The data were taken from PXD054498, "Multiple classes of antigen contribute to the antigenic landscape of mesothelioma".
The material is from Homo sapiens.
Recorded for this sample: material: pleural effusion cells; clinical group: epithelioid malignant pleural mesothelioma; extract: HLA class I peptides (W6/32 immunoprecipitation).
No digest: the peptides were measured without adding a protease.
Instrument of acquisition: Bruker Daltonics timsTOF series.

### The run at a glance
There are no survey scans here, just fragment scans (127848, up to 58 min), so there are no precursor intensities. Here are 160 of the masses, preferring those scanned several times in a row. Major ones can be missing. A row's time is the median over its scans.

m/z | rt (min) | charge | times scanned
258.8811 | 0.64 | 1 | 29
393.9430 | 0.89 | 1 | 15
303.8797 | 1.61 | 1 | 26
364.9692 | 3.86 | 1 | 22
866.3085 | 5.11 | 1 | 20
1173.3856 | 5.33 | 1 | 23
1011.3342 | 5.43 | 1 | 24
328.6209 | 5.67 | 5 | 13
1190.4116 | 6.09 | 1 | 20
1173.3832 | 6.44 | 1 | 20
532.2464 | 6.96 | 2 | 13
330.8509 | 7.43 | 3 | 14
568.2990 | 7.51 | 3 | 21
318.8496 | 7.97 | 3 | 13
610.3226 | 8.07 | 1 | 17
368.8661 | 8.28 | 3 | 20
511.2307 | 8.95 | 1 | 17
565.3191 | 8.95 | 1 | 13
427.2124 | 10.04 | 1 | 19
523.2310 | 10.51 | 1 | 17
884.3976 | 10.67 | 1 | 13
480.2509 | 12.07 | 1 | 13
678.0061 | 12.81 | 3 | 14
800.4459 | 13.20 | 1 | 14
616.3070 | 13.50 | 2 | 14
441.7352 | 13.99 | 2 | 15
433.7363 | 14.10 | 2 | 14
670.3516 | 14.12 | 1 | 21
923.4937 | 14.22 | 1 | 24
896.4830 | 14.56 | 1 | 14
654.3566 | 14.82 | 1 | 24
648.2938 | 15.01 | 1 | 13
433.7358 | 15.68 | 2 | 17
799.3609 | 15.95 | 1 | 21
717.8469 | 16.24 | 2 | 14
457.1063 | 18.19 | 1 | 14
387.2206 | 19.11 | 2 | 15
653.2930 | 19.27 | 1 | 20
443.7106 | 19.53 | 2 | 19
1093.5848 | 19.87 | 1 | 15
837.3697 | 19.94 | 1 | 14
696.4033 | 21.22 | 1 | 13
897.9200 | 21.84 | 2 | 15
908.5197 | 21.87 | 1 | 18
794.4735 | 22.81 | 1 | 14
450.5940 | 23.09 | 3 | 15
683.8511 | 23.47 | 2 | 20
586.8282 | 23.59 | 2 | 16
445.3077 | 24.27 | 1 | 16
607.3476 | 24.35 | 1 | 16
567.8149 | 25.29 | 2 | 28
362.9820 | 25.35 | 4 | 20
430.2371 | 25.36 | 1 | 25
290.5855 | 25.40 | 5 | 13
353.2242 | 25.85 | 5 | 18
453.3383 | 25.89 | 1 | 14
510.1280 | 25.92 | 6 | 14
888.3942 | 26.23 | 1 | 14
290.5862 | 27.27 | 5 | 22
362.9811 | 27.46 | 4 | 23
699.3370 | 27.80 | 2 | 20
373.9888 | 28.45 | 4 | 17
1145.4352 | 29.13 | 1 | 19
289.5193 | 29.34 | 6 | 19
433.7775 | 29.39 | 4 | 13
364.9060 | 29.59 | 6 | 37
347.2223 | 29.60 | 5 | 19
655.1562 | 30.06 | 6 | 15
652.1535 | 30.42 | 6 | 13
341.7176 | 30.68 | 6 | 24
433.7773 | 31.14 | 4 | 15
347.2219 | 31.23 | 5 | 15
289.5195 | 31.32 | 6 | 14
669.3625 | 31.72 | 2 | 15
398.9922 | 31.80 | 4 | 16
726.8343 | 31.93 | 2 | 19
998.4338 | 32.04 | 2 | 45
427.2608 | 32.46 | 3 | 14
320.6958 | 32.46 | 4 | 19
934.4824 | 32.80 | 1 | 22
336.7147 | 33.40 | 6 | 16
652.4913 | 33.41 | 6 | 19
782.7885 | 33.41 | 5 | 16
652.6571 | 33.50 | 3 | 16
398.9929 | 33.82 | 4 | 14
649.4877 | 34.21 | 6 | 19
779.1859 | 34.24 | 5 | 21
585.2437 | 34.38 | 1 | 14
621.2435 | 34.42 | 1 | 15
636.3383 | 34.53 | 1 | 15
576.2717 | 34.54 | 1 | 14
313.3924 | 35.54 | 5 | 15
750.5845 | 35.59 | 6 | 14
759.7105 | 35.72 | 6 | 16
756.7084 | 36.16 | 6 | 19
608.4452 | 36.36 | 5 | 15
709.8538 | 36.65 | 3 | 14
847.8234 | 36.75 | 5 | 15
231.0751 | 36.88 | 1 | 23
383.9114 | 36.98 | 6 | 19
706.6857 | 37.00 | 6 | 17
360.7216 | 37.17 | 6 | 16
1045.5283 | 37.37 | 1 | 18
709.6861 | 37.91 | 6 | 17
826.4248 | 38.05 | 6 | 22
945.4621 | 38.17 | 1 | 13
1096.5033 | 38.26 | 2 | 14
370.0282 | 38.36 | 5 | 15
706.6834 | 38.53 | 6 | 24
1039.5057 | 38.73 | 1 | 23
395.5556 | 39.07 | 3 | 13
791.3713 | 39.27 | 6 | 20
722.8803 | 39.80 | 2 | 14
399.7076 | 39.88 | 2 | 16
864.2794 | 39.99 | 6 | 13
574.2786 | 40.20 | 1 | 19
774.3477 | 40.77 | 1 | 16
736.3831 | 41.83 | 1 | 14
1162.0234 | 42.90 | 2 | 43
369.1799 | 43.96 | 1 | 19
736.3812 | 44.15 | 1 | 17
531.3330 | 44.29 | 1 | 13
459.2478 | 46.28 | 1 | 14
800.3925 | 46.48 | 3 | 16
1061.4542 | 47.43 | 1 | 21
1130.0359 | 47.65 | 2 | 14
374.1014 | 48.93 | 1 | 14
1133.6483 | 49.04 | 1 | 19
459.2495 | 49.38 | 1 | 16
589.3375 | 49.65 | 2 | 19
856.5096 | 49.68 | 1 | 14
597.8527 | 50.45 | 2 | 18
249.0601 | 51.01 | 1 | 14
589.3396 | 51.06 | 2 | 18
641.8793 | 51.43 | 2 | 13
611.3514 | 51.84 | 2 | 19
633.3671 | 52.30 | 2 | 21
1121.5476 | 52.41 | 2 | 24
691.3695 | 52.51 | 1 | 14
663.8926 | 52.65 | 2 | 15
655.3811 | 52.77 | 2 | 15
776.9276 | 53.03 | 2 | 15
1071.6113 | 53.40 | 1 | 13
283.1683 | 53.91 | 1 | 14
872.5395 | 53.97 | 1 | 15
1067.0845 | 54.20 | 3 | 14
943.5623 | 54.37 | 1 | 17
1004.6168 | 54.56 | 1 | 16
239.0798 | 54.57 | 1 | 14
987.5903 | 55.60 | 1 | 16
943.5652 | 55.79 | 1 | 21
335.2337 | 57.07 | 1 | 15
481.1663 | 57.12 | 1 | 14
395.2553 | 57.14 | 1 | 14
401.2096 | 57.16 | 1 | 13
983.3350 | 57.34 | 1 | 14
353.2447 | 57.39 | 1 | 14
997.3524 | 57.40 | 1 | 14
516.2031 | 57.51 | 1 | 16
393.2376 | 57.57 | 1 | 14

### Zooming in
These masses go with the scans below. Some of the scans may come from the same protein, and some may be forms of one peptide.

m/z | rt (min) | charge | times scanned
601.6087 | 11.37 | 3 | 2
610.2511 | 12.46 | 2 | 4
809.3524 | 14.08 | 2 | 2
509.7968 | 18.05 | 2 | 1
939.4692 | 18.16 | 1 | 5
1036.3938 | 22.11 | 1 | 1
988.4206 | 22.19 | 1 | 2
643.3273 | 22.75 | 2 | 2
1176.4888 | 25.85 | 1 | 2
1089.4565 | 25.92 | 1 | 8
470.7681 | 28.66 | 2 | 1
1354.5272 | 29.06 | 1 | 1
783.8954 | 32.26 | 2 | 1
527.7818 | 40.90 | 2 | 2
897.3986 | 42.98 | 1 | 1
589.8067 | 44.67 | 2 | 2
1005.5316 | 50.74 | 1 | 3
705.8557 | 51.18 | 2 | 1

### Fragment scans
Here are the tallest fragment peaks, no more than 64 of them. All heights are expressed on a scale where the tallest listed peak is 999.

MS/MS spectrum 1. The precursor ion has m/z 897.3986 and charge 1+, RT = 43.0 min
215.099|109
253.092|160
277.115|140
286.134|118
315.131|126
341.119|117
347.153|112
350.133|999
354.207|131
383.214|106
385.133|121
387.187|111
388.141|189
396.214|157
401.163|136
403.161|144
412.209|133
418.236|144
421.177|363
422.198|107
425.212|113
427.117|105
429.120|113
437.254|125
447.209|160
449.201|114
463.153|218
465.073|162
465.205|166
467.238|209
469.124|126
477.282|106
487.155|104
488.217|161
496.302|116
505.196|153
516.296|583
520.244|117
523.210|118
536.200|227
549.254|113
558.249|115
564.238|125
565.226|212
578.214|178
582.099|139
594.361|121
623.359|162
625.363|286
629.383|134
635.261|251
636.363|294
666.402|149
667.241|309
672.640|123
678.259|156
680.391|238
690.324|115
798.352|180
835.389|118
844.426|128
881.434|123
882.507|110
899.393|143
Ion assignments: 350.133 -> b3, 449.201 -> b4, 520.244 -> b5, 635.261 -> b6
Proposed sequence: AYDVADML (confidence 90%)
From: Rho GTPase-activating protein 7 (DLC1, Q96QB1)

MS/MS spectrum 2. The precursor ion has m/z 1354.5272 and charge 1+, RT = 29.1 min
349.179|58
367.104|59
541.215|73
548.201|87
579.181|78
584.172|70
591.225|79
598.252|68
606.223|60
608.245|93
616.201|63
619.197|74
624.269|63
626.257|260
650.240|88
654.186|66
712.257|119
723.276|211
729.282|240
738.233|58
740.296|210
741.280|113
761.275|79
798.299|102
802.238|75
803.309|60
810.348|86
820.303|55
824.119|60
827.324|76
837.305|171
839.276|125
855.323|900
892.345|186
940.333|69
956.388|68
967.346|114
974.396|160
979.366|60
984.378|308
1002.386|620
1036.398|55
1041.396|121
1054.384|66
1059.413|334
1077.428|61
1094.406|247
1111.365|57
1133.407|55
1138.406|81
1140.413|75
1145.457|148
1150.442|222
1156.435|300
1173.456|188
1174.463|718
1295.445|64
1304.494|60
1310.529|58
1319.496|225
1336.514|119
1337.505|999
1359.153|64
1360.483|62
Ion assignments: 729.282 -> y6, 892.345 -> y7, 1036.398 -> y9, 1150.442 -> y11, 626.257 -> b7, 740.296 -> b8, 855.323 -> b9, 1002.386 -> b10, 1059.413 -> b11, 1173.456 -> b12, 712.257 -> y6-NH3, 1133.407 -> y11-NH3, 608.245 -> b7-H2O, 723.276 -> b8-NH3, 984.378 -> b10-H2O, 1041.396 -> b11-H2O, 1156.435 -> b12-NH3, 598.252 -> a7, 827.324 -> a9, 974.396 -> a10, 1145.457 -> a12, 1336.514 -> precursor-H2O, 1337.505 -> precursor-NH3
Proposed sequence: FGGGGSYNDFGNY (confidence 99%)
From: Heterogeneous nuclear ribonucleoprotein A1 (HNRNPA1, P09651) (or a close relative)

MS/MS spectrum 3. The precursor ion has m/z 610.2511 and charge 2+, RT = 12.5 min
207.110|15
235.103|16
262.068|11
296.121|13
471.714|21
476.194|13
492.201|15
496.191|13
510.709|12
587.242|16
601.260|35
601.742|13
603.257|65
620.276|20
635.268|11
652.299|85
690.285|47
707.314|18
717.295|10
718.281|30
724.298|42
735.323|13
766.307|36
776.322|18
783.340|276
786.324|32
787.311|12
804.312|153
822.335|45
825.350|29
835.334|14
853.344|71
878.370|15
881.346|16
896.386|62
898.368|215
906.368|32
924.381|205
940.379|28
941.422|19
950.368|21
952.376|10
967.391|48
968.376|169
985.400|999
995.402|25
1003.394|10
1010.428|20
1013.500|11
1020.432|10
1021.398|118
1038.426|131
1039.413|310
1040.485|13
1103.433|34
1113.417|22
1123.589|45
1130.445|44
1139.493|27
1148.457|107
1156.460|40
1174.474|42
Ion assignments: 296.121 -> y2, 496.191 -> y4, 652.299 -> y5, 783.340 -> y6, 898.368 -> y7, 985.400 -> y8, 1148.457 -> y9, 235.103 -> b2, 724.298 -> b6, 853.344 -> b7, 924.381 -> b8, 1038.426 -> b9, 635.268 -> y5-NH3, 766.307 -> y6-NH3, 881.346 -> y7-NH3, 967.391 -> y8-H2O, 968.376 -> y8-NH3, 1130.445 -> y9-H2O, 835.334 -> b7-H2O, 906.368 -> b8-H2O, 1021.398 -> b9-NH3, 510.709 -> b9-H2O++, 207.110 -> a2, 825.350 -> a7, 896.386 -> a8, 1010.428 -> a9, 601.742 -> precursor-NH3++
Proposed sequence: AYSDMREANY (confidence 99%)
From: Serum amyloid A-1 protein (SAA1, P0DJI8) (or a close relative)

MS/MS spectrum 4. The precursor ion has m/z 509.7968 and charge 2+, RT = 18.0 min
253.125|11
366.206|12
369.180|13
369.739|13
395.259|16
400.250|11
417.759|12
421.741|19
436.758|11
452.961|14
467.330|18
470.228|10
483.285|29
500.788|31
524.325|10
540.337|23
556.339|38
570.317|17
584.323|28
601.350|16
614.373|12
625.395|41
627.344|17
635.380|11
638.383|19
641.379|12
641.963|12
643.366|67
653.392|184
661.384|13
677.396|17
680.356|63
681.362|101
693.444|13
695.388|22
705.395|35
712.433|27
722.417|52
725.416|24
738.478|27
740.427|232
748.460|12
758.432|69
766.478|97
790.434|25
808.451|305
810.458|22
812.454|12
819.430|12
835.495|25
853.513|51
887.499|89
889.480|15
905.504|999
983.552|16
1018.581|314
Ion assignments: 366.206 -> y3, 680.356 -> y6, 808.451 -> y7, 905.504 -> y8, 467.330 -> b4, 653.392 -> b6, 766.478 -> b7, 853.513 -> b8, 790.434 -> y7-H2O, 887.499 -> y8-H2O, 635.380 -> b6-H2O, 748.460 -> b7-H2O, 835.495 -> b8-H2O, 625.395 -> a6, 738.478 -> a7, 500.788 -> precursor-H2O++, 1018.581 -> precursor, 483.285 -> int. PKKE
Proposed sequence: LPKKEGLSF (confidence 65%); IPKQVSISF (confidence 35%)
From: Rab11 family-interacting protein 1 (RAB11FIP1, Q6WKZ4), if the peptide is right

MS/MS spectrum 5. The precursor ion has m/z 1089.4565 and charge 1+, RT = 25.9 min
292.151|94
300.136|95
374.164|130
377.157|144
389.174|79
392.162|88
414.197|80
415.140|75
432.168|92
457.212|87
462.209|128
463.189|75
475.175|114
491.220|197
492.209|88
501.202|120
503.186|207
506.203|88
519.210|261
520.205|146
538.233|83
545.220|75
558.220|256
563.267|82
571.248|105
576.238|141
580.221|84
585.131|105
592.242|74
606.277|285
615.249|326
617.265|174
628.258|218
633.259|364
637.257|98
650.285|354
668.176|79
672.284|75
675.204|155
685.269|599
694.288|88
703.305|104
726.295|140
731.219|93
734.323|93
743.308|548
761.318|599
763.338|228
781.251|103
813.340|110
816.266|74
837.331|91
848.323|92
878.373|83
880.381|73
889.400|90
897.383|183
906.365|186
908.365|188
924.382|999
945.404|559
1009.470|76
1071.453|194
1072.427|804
Ion assignments: 457.212 -> y3, 571.248 -> y5, 628.258 -> y6, 945.404 -> y9, 519.210 -> b6, 576.238 -> b7, 633.259 -> b8, 761.318 -> b9, 924.382 -> b10, 501.202 -> b6-H2O, 558.220 -> b7-H2O, 615.249 -> b8-H2O, 743.308 -> b9-H2O, 906.365 -> b10-H2O, 491.220 -> a6, 1071.453 -> precursor-H2O, 1072.427 -> precursor-NH3, 520.205 -> b6 13C
Proposed sequence: SGPYGGGGQYF (confidence 99%)
From: Heterogeneous nuclear ribonucleoprotein A1 (HNRNPA1, P09651) (or a close relative)

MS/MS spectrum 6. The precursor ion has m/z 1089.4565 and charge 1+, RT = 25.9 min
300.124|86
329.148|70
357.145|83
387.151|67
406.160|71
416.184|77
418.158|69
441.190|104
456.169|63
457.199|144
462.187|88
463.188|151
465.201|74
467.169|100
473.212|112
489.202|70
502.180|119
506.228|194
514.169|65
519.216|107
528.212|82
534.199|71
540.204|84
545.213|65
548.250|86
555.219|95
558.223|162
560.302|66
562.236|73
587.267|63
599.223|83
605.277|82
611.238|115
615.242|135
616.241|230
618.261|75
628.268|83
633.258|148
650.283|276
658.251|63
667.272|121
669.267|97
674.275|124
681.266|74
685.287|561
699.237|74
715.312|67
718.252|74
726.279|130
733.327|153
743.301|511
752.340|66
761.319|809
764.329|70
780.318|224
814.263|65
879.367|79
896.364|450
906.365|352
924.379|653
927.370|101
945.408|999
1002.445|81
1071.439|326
The same precursor as scan 5 and at about the same time. Recurring here: scan 5's b6, b8, b9, b10, y6 and y9.
Ion assignments: 329.148 -> y2, 457.199 -> y3, 628.268 -> y6, 685.287 -> y7, 945.408 -> y9, 462.187 -> b5, 519.216 -> b6, 633.258 -> b8, 761.319 -> b9, 924.379 -> b10, 611.238 -> y6-NH3, 558.223 -> b7-H2O, 615.242 -> b8-H2O, 743.301 -> b9-H2O, 906.365 -> b10-H2O, 733.327 -> a9, 1071.439 -> precursor-H2O, 300.124 -> int. GGGQ, 489.202 -> int. PYGGGG
Proposed sequence: SGPYGGGGQYF (confidence 99%)
From: Heterogeneous nuclear ribonucleoprotein A1 (HNRNPA1, P09651) (or a close relative)

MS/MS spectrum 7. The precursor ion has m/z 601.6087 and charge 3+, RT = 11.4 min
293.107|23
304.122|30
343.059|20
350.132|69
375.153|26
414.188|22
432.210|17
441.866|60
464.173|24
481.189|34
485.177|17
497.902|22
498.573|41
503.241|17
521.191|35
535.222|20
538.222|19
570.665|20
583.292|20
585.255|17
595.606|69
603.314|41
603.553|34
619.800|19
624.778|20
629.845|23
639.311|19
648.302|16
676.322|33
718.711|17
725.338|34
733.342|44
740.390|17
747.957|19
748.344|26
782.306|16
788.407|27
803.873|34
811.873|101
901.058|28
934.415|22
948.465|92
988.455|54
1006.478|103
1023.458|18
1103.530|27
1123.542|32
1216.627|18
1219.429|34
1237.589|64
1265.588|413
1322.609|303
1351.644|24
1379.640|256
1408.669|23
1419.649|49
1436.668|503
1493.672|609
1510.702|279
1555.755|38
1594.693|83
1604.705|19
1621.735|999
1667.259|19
Ion assignments: 538.222 -> y6, 948.465 -> b10, 503.241 -> b11++, 1265.588 -> b13, 1322.609 -> b14, 1379.640 -> b15, 1436.668 -> b16, 1493.672 -> b17, 1621.735 -> b18, 293.107 -> y2-NH3, 350.132 -> y3-NH3, 464.173 -> y5-NH3, 521.191 -> y6-NH3, 988.455 -> b11-NH3, 624.778 -> b13-NH3++, 1604.705 -> b18-NH3, 1237.589 -> a13, 1351.644 -> a15, 1408.669 -> a16, 595.606 -> precursor-H2O+++
Proposed sequence: KGGNFGGRSSGPYGGGGQY (confidence 90%)
From: Heterogeneous nuclear ribonucleoprotein A1 (HNRNPA1, P09651) (or a close relative)

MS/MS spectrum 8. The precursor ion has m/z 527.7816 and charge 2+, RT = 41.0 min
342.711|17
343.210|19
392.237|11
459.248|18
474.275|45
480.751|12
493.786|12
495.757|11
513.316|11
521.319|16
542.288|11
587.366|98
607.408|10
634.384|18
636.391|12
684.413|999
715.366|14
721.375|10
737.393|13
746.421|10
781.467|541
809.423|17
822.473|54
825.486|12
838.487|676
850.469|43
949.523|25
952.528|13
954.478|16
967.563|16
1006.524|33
Ion assignments: 474.275 -> y3, 587.366 -> y4, 684.413 -> y5, 342.711 -> y5++, 781.467 -> y6, 838.487 -> y7, 737.393 -> b7, 850.469 -> b8, 949.523 -> y8-H2O, 822.473 -> a8
Proposed sequence: SEGPPLRLW (confidence 99%)
From: Rho GTPase-activating protein 7 (DLC1, Q96QB1)

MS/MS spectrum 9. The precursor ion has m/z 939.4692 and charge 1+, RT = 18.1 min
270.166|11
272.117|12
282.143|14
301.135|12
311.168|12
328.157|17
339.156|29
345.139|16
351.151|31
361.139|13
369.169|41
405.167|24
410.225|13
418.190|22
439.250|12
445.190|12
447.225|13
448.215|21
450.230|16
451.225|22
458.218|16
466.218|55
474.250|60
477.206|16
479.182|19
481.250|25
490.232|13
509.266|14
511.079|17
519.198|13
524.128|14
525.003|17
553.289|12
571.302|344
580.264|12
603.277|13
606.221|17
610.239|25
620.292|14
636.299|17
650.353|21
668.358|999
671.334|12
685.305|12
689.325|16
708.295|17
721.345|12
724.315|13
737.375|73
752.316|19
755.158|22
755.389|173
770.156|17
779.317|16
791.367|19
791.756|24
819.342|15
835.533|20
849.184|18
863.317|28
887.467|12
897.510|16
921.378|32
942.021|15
Ion assignments: 474.250 -> y5, 571.302 -> y6, 668.358 -> y7, 755.389 -> y8, 272.117 -> b3, 369.169 -> b4, 466.218 -> b5, 620.292 -> b7, 721.345 -> b8, 553.289 -> y6-H2O, 650.353 -> y7-H2O, 737.375 -> y8-H2O, 448.215 -> b5-H2O, 282.143 -> int. PSP, 450.230 -> int. PPPGT
Proposed sequence: SPSPPPGTSL (confidence 99%)
From: Rab11 family-interacting protein 1 (RAB11FIP1, Q6WKZ4)

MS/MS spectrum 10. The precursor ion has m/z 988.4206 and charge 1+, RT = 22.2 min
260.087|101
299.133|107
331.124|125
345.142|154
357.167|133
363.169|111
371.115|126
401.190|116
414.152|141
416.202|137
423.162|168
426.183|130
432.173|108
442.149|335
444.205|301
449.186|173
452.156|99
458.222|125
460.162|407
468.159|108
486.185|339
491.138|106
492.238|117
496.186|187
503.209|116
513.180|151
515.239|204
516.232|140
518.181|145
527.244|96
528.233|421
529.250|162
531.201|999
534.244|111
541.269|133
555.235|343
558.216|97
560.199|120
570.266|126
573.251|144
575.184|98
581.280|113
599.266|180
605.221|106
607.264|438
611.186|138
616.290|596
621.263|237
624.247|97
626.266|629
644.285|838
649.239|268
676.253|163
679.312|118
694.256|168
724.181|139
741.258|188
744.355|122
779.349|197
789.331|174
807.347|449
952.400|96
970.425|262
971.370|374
Ion assignments: 458.222 -> y3, 529.250 -> y4, 345.142 -> b4, 460.162 -> b5, 531.201 -> b6, 644.285 -> b7, 807.347 -> b8, 442.149 -> b5-H2O, 513.180 -> b6-H2O, 626.266 -> b7-H2O, 789.331 -> b8-H2O, 432.173 -> a5, 503.209 -> a6, 616.290 -> a7, 779.349 -> a8, 970.425 -> precursor-H2O, 971.370 -> precursor-NH3, 260.087 -> int. SGD, 331.124 -> int. SGDA
Proposed sequence: AESGDALYY (confidence 95%)
From: Protein PEAK3 (PEAK3, Q6ZS72)

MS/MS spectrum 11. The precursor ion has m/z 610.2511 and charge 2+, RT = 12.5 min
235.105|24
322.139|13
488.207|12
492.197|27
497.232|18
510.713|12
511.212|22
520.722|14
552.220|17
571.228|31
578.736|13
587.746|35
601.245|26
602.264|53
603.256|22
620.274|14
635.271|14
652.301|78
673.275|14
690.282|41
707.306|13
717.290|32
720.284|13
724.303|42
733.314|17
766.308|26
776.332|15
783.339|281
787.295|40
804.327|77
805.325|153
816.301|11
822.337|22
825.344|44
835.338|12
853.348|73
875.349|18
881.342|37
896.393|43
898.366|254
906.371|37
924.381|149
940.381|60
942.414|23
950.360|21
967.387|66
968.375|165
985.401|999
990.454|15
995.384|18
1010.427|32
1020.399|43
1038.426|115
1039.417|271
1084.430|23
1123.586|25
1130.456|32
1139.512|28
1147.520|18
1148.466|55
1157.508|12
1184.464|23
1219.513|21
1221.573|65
Same precursor as scan 3 and at about the same time. Recurring here: scan 3's b7, b8, b9, y5, y6, y7, y8 and y9.
Ion assignments: 652.301 -> y5, 783.339 -> y6, 898.366 -> y7, 985.401 -> y8, 1148.466 -> y9, 235.105 -> b2, 322.139 -> b3, 724.303 -> b6, 853.348 -> b7, 924.381 -> b8, 1038.426 -> b9, 635.271 -> y5-NH3, 766.308 -> y6-NH3, 881.342 -> y7-NH3, 967.387 -> y8-H2O, 968.375 -> y8-NH3, 1130.456 -> y9-H2O, 835.338 -> b7-H2O, 906.371 -> b8-H2O, 510.713 -> b9-H2O++, 825.344 -> a7, 896.393 -> a8, 1010.427 -> a9, 601.245 -> precursor-H2O++, 1219.513 -> precursor
Proposed sequence: AYSDMREANY (confidence 99%)
From: Serum amyloid A-1 protein (SAA1, P0DJI8) (or a close relative)

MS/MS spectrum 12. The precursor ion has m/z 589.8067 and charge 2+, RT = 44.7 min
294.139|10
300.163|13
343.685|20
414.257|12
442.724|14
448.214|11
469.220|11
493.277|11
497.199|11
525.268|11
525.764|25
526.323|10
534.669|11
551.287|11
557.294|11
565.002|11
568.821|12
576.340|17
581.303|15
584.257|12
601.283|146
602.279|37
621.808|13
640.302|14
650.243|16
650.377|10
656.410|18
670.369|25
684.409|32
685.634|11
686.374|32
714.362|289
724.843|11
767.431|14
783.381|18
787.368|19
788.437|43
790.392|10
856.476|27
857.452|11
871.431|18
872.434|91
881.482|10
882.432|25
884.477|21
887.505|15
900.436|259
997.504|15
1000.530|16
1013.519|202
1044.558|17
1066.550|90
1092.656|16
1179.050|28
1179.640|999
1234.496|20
Ion assignments: 601.283 -> b5, 714.362 -> b6, 900.436 -> b7, 1013.519 -> b8, 584.257 -> b5-NH3, 882.432 -> b7-H2O, 686.374 -> a6, 581.303 -> precursor-NH3++, 602.279 -> b5 13C
Proposed sequence: SYRGHLWLF (confidence 98%)
From: von Hippel-Lindau disease tumor suppressor (VHL, P40337)

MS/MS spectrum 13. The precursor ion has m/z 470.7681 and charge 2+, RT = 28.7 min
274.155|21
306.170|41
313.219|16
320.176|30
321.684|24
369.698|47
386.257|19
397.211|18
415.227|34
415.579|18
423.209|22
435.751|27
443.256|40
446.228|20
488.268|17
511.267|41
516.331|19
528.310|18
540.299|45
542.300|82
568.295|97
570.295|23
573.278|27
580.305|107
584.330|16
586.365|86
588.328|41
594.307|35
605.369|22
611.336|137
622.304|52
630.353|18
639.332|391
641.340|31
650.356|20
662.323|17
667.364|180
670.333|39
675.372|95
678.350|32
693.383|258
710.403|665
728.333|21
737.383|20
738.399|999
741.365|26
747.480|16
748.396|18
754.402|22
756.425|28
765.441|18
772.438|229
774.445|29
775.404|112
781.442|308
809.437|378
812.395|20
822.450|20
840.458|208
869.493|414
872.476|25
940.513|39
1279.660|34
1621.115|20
Ion assignments: 586.365 -> y6, 772.438 -> y7, 869.493 -> y8, 511.267 -> b4, 568.295 -> b5, 639.332 -> b6, 738.399 -> b7, 369.698 -> b7++, 809.437 -> b8, 622.304 -> b6-NH3, 540.299 -> a5, 611.336 -> a6, 710.403 -> a7, 781.442 -> a8, 667.364 -> int. PWRGAV
Proposed sequence: APWRGAVAL (confidence 99%)
From: Protein PEAK3 (PEAK3, Q6ZS72)

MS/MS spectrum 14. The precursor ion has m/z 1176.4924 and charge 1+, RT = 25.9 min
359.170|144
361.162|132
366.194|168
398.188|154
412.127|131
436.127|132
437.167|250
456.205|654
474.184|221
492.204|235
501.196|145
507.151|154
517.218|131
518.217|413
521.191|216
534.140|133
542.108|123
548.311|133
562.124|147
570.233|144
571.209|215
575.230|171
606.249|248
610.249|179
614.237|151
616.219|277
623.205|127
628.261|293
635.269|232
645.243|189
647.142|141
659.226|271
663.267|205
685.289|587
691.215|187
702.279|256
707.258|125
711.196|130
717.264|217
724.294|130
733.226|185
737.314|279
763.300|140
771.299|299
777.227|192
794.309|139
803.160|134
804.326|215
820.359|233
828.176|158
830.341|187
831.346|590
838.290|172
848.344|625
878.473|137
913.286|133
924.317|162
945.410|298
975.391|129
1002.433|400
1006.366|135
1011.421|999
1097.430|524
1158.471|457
Against scan 5, this peptide measures about 87.04 Da heavier. Shared peaks include that scan's y6 and y9. Moved by the same mass: that scan's b6 to 606.249 (b7 here), b7 to 663.267 (b8 here), b9 to 848.344 (b10 here), b10 to 1011.421 (b11 here).
Ion assignments: 628.261 -> y6, 685.289 -> y7, 945.410 -> y9, 1002.433 -> y10, 492.204 -> b5, 606.249 -> b7, 663.267 -> b8, 848.344 -> b10, 1011.421 -> b11, 645.243 -> b8-H2O, 702.279 -> b9-H2O, 830.341 -> b10-H2O, 635.269 -> a8, 820.359 -> a10, 1158.471 -> precursor-H2O
Proposed sequence: SSGPYGGGGQYF (confidence 99%)
From: Heterogeneous nuclear ribonucleoprotein A1 (HNRNPA1, P09651) (or a close relative)

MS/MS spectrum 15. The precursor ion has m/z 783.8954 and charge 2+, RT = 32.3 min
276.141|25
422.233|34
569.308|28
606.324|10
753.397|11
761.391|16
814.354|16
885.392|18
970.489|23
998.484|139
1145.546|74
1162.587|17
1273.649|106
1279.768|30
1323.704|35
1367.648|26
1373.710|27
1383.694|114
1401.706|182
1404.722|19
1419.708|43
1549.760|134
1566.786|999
Ion assignments: 422.233 -> y3, 569.308 -> y4, 1323.704 -> y11, 814.354 -> b7, 885.392 -> b8, 998.484 -> b9, 1145.546 -> b10, 1273.649 -> b11, 1401.706 -> b12, 1383.694 -> b12-H2O, 970.489 -> a9, 1373.710 -> a12, 1566.786 -> precursor
Proposed sequence: NELEGRDAIFKQF (confidence 99%)
From: Pterin-4-alpha-carbinolamine dehydratase (PCBD1, P61457)

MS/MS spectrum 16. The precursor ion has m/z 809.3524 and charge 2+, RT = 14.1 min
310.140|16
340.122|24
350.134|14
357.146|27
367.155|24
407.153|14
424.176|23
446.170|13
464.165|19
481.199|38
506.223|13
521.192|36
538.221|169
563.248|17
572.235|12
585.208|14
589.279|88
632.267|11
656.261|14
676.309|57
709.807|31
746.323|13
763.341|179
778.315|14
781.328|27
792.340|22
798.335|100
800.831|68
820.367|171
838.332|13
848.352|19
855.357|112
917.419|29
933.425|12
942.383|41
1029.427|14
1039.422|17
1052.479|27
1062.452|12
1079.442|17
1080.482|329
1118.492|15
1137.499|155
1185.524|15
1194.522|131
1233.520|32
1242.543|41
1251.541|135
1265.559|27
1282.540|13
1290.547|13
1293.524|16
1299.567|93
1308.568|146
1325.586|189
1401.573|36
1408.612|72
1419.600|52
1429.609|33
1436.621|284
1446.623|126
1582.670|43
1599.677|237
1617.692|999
Against scan 7, this peptide measures about 185.11 Da lighter. The peaks in common include scan 7's y6. Moved by the same mass: that scan's b10 to 763.341 (b8 here), b13 to 1080.482 (b11 here), b14 to 1137.499 (b12 here), b15 to 1194.522 (b13 here), b16 to 1251.541 (b14 here).
Ion assignments: 310.140 -> y2, 367.155 -> y3, 424.176 -> y4, 481.199 -> y5, 538.221 -> y6, 798.335 -> y8, 855.357 -> y9, 942.383 -> y10, 1029.427 -> y11, 1185.524 -> y12, 1242.543 -> y13, 1299.567 -> y14, 1446.623 -> y15, 589.279 -> b6, 676.309 -> b7, 763.341 -> b8, 820.367 -> b9, 917.419 -> b10, 1080.482 -> b11, 1137.499 -> b12, 1194.522 -> b13, 1251.541 -> b14, 1308.568 -> b15, 1436.621 -> b16, 350.134 -> y3-NH3, 407.153 -> y4-NH3, 464.165 -> y5-NH3, 521.192 -> y6-NH3, 838.332 -> y9-NH3, 1282.540 -> y14-NH3, 1429.609 -> y15-NH3, 746.323 -> b8-NH3, 1062.452 -> b11-H2O, 1233.520 -> b14-H2O, 1290.547 -> b15-H2O, 1419.600 -> b16-NH3, 709.807 -> b16-H2O++, 1052.479 -> a11, 1408.612 -> a16, 800.831 -> precursor-NH3++, 1617.692 -> precursor
Proposed sequence: GNFGGRSSGPYGGGGQY (confidence 99%)
From: Heterogeneous nuclear ribonucleoprotein A1 (HNRNPA1, P09651) (or a close relative)

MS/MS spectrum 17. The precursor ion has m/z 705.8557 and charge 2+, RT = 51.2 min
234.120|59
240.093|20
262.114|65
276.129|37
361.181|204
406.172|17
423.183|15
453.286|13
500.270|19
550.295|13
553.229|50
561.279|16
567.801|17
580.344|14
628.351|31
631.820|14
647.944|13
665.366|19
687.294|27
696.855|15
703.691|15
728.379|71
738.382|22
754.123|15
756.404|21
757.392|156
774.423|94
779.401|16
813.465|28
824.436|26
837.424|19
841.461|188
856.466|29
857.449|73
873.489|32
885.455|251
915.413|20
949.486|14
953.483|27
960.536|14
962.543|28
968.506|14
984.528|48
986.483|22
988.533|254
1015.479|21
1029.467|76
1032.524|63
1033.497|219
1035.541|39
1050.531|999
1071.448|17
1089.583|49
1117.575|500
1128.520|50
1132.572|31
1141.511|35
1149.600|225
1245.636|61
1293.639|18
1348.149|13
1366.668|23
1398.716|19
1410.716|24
Ion assignments: 423.183 -> y3, 953.483 -> y7, 1050.531 -> y8, 1149.600 -> y9, 262.114 -> b2, 361.181 -> b3, 728.379 -> b6, 841.461 -> b7, 988.533 -> b8, 1117.575 -> b9, 1245.636 -> b10, 276.129 -> y2-H2O, 553.229 -> y4-NH3, 1032.524 -> y8-H2O, 1033.497 -> y8-NH3, 1132.572 -> y9-NH3, 824.436 -> b7-NH3, 550.295 -> b9-H2O++, 234.120 -> a2, 813.465 -> a7, 960.536 -> a8, 1089.583 -> a9, 696.855 -> precursor-H2O++, 1410.716 -> precursor, 628.351 -> int. PRNLF, 757.392 -> int. PRNLFE
Proposed sequence: NFVPRNLFEQF (confidence 99%)
From: Phospholipid-transporting ATPase VD (ATP10D, Q9P241)

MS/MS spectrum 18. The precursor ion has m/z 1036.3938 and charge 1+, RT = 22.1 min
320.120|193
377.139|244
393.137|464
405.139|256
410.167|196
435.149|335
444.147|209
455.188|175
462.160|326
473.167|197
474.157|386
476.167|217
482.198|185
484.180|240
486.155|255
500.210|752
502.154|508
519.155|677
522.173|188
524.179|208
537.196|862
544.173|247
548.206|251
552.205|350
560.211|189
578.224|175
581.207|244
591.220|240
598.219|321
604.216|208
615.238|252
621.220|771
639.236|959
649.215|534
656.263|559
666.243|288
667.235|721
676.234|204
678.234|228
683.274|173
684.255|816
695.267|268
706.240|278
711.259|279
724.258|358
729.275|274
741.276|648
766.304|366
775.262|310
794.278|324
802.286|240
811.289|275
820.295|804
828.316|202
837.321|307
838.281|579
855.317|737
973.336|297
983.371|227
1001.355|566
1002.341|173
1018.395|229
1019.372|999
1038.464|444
Relative to scan 2, this peptide measures about 318.13 Da lighter. Recurring here: that scan's y6. Shifted by that mass: scan 2's b10 to 684.255 (b6 here), b11 to 741.276 (b7 here), b12 to 855.317 (b8 here).
Ion assignments: 500.210 -> y4, 615.238 -> y5, 729.275 -> y6, 684.255 -> b6, 741.276 -> b7, 855.317 -> b8, 482.198 -> y4-H2O, 711.259 -> y6-H2O, 405.139 -> b4-NH3, 666.243 -> b6-H2O, 667.235 -> b6-NH3, 656.263 -> a6, 1019.372 -> precursor-NH3, 320.120 -> int. DFG, 377.139 -> int. NDF, 393.137 -> int. YND
Proposed sequence: GSYNDFGNY (confidence 99%)
From: Heterogeneous nuclear ribonucleoprotein A1 (HNRNPA1, P09651) (or a close relative)

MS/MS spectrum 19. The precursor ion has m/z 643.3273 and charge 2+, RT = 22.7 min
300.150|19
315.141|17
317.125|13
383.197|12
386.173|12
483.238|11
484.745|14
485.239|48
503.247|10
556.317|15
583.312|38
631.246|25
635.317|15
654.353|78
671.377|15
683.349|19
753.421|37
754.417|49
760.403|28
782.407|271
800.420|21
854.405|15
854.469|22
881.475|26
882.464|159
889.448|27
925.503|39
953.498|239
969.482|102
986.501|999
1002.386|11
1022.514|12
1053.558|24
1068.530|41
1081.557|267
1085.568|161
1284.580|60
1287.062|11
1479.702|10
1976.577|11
Ion assignments: 760.403 -> y6, 889.448 -> y7, 986.501 -> y8, 1085.568 -> y9, 300.150 -> b3, 882.464 -> b8, 953.498 -> b9, 1081.557 -> b10, 315.141 -> y2-H2O, 969.482 -> y8-NH3, 484.745 -> y8-H2O++, 485.239 -> y8-NH3++, 1068.530 -> y9-NH3, 383.197 -> b7-H2O++, 854.469 -> a8, 925.503 -> a9, 1053.558 -> a10, 583.312 -> int. PERTV, 654.353 -> int. PERTVA
Proposed sequence: AEVPERTVAQW (confidence 99%)
From: Protein PEAK3 (PEAK3, Q6ZS72)

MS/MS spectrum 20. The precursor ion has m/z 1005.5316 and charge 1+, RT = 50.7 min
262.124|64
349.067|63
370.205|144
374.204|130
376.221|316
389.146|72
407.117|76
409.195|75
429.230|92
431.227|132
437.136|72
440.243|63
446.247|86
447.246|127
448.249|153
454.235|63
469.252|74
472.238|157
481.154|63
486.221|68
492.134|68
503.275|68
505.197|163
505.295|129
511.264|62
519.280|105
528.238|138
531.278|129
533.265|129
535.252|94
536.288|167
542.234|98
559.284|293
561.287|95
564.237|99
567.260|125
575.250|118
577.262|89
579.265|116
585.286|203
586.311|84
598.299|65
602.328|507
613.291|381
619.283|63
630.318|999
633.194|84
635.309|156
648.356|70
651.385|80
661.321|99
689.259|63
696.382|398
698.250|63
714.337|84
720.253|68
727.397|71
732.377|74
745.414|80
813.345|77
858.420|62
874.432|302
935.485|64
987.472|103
Ion assignments: 376.221 -> y3, 447.246 -> y4, 745.414 -> y7, 374.204 -> b3, 431.227 -> b4, 559.284 -> b5, 630.318 -> b6, 874.432 -> b8, 613.291 -> b6-NH3, 602.328 -> a6, 370.205 -> int. LGQA
Proposed sequence: PYLGQAPFL (confidence 99%)
From: Synergin gamma (SYNRG, Q9UMZ2)

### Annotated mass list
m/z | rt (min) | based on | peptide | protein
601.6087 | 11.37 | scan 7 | KGGNFGGRSSGPYGGGGQY | HNRNPA1 (or a close relative)
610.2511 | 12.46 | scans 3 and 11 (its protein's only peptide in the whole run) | AYSDMREANY | SAA1 (or a close relative) (rests on one peptide)
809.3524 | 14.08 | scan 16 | GNFGGRSSGPYGGGGQY | HNRNPA1 (or a close relative)
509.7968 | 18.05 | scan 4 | LPKKEGLSF (uncertain) | RAB11FIP1, if the peptide is right
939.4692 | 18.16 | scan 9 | SPSPPPGTSL | RAB11FIP1
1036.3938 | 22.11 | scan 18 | GSYNDFGNY | HNRNPA1 (or a close relative)
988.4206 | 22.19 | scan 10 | AESGDALYY | PEAK3
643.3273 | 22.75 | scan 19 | AEVPERTVAQW | PEAK3
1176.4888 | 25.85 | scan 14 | SSGPYGGGGQYF | HNRNPA1 (or a close relative)
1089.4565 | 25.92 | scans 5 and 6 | SGPYGGGGQYF | HNRNPA1 (or a close relative)
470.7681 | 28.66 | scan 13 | APWRGAVAL | PEAK3
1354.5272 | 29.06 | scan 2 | FGGGGSYNDFGNY | HNRNPA1 (or a close relative)
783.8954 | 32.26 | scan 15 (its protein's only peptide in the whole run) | NELEGRDAIFKQF | PCBD1 (rests on one peptide)
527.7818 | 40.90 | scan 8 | SEGPPLRLW | DLC1
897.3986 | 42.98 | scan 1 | AYDVADML | DLC1
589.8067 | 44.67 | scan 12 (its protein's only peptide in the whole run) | SYRGHLWLF | VHL (rests on one peptide)
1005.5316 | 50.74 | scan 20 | PYLGQAPFL | SYNRG
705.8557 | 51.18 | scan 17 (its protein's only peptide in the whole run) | NFVPRNLFEQF | ATP10D (rests on one peptide)

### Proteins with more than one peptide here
- Scans 1 and 8: 2 peptides of Rho GTPase-activating protein 7 (DLC1, Q96QB1). These scans cover residues 1143-1150 and 1360-1368 of its 1528 residues.
- Scans 2, 5, 6, 7, 14, 16 and 18: 6 peptides of Heterogeneous nuclear ribonucleoprotein A1 (HNRNPA1, P09651). These scans cover residues 306-318 and 329-348 of its 372 residues. Each could also come from a close relative.
- Scans 10, 13 and 19: 3 peptides of Protein PEAK3 (PEAK3, Q6ZS72). These scans cover residues 180-188, 245-253 and 255-265 of its 473 residues.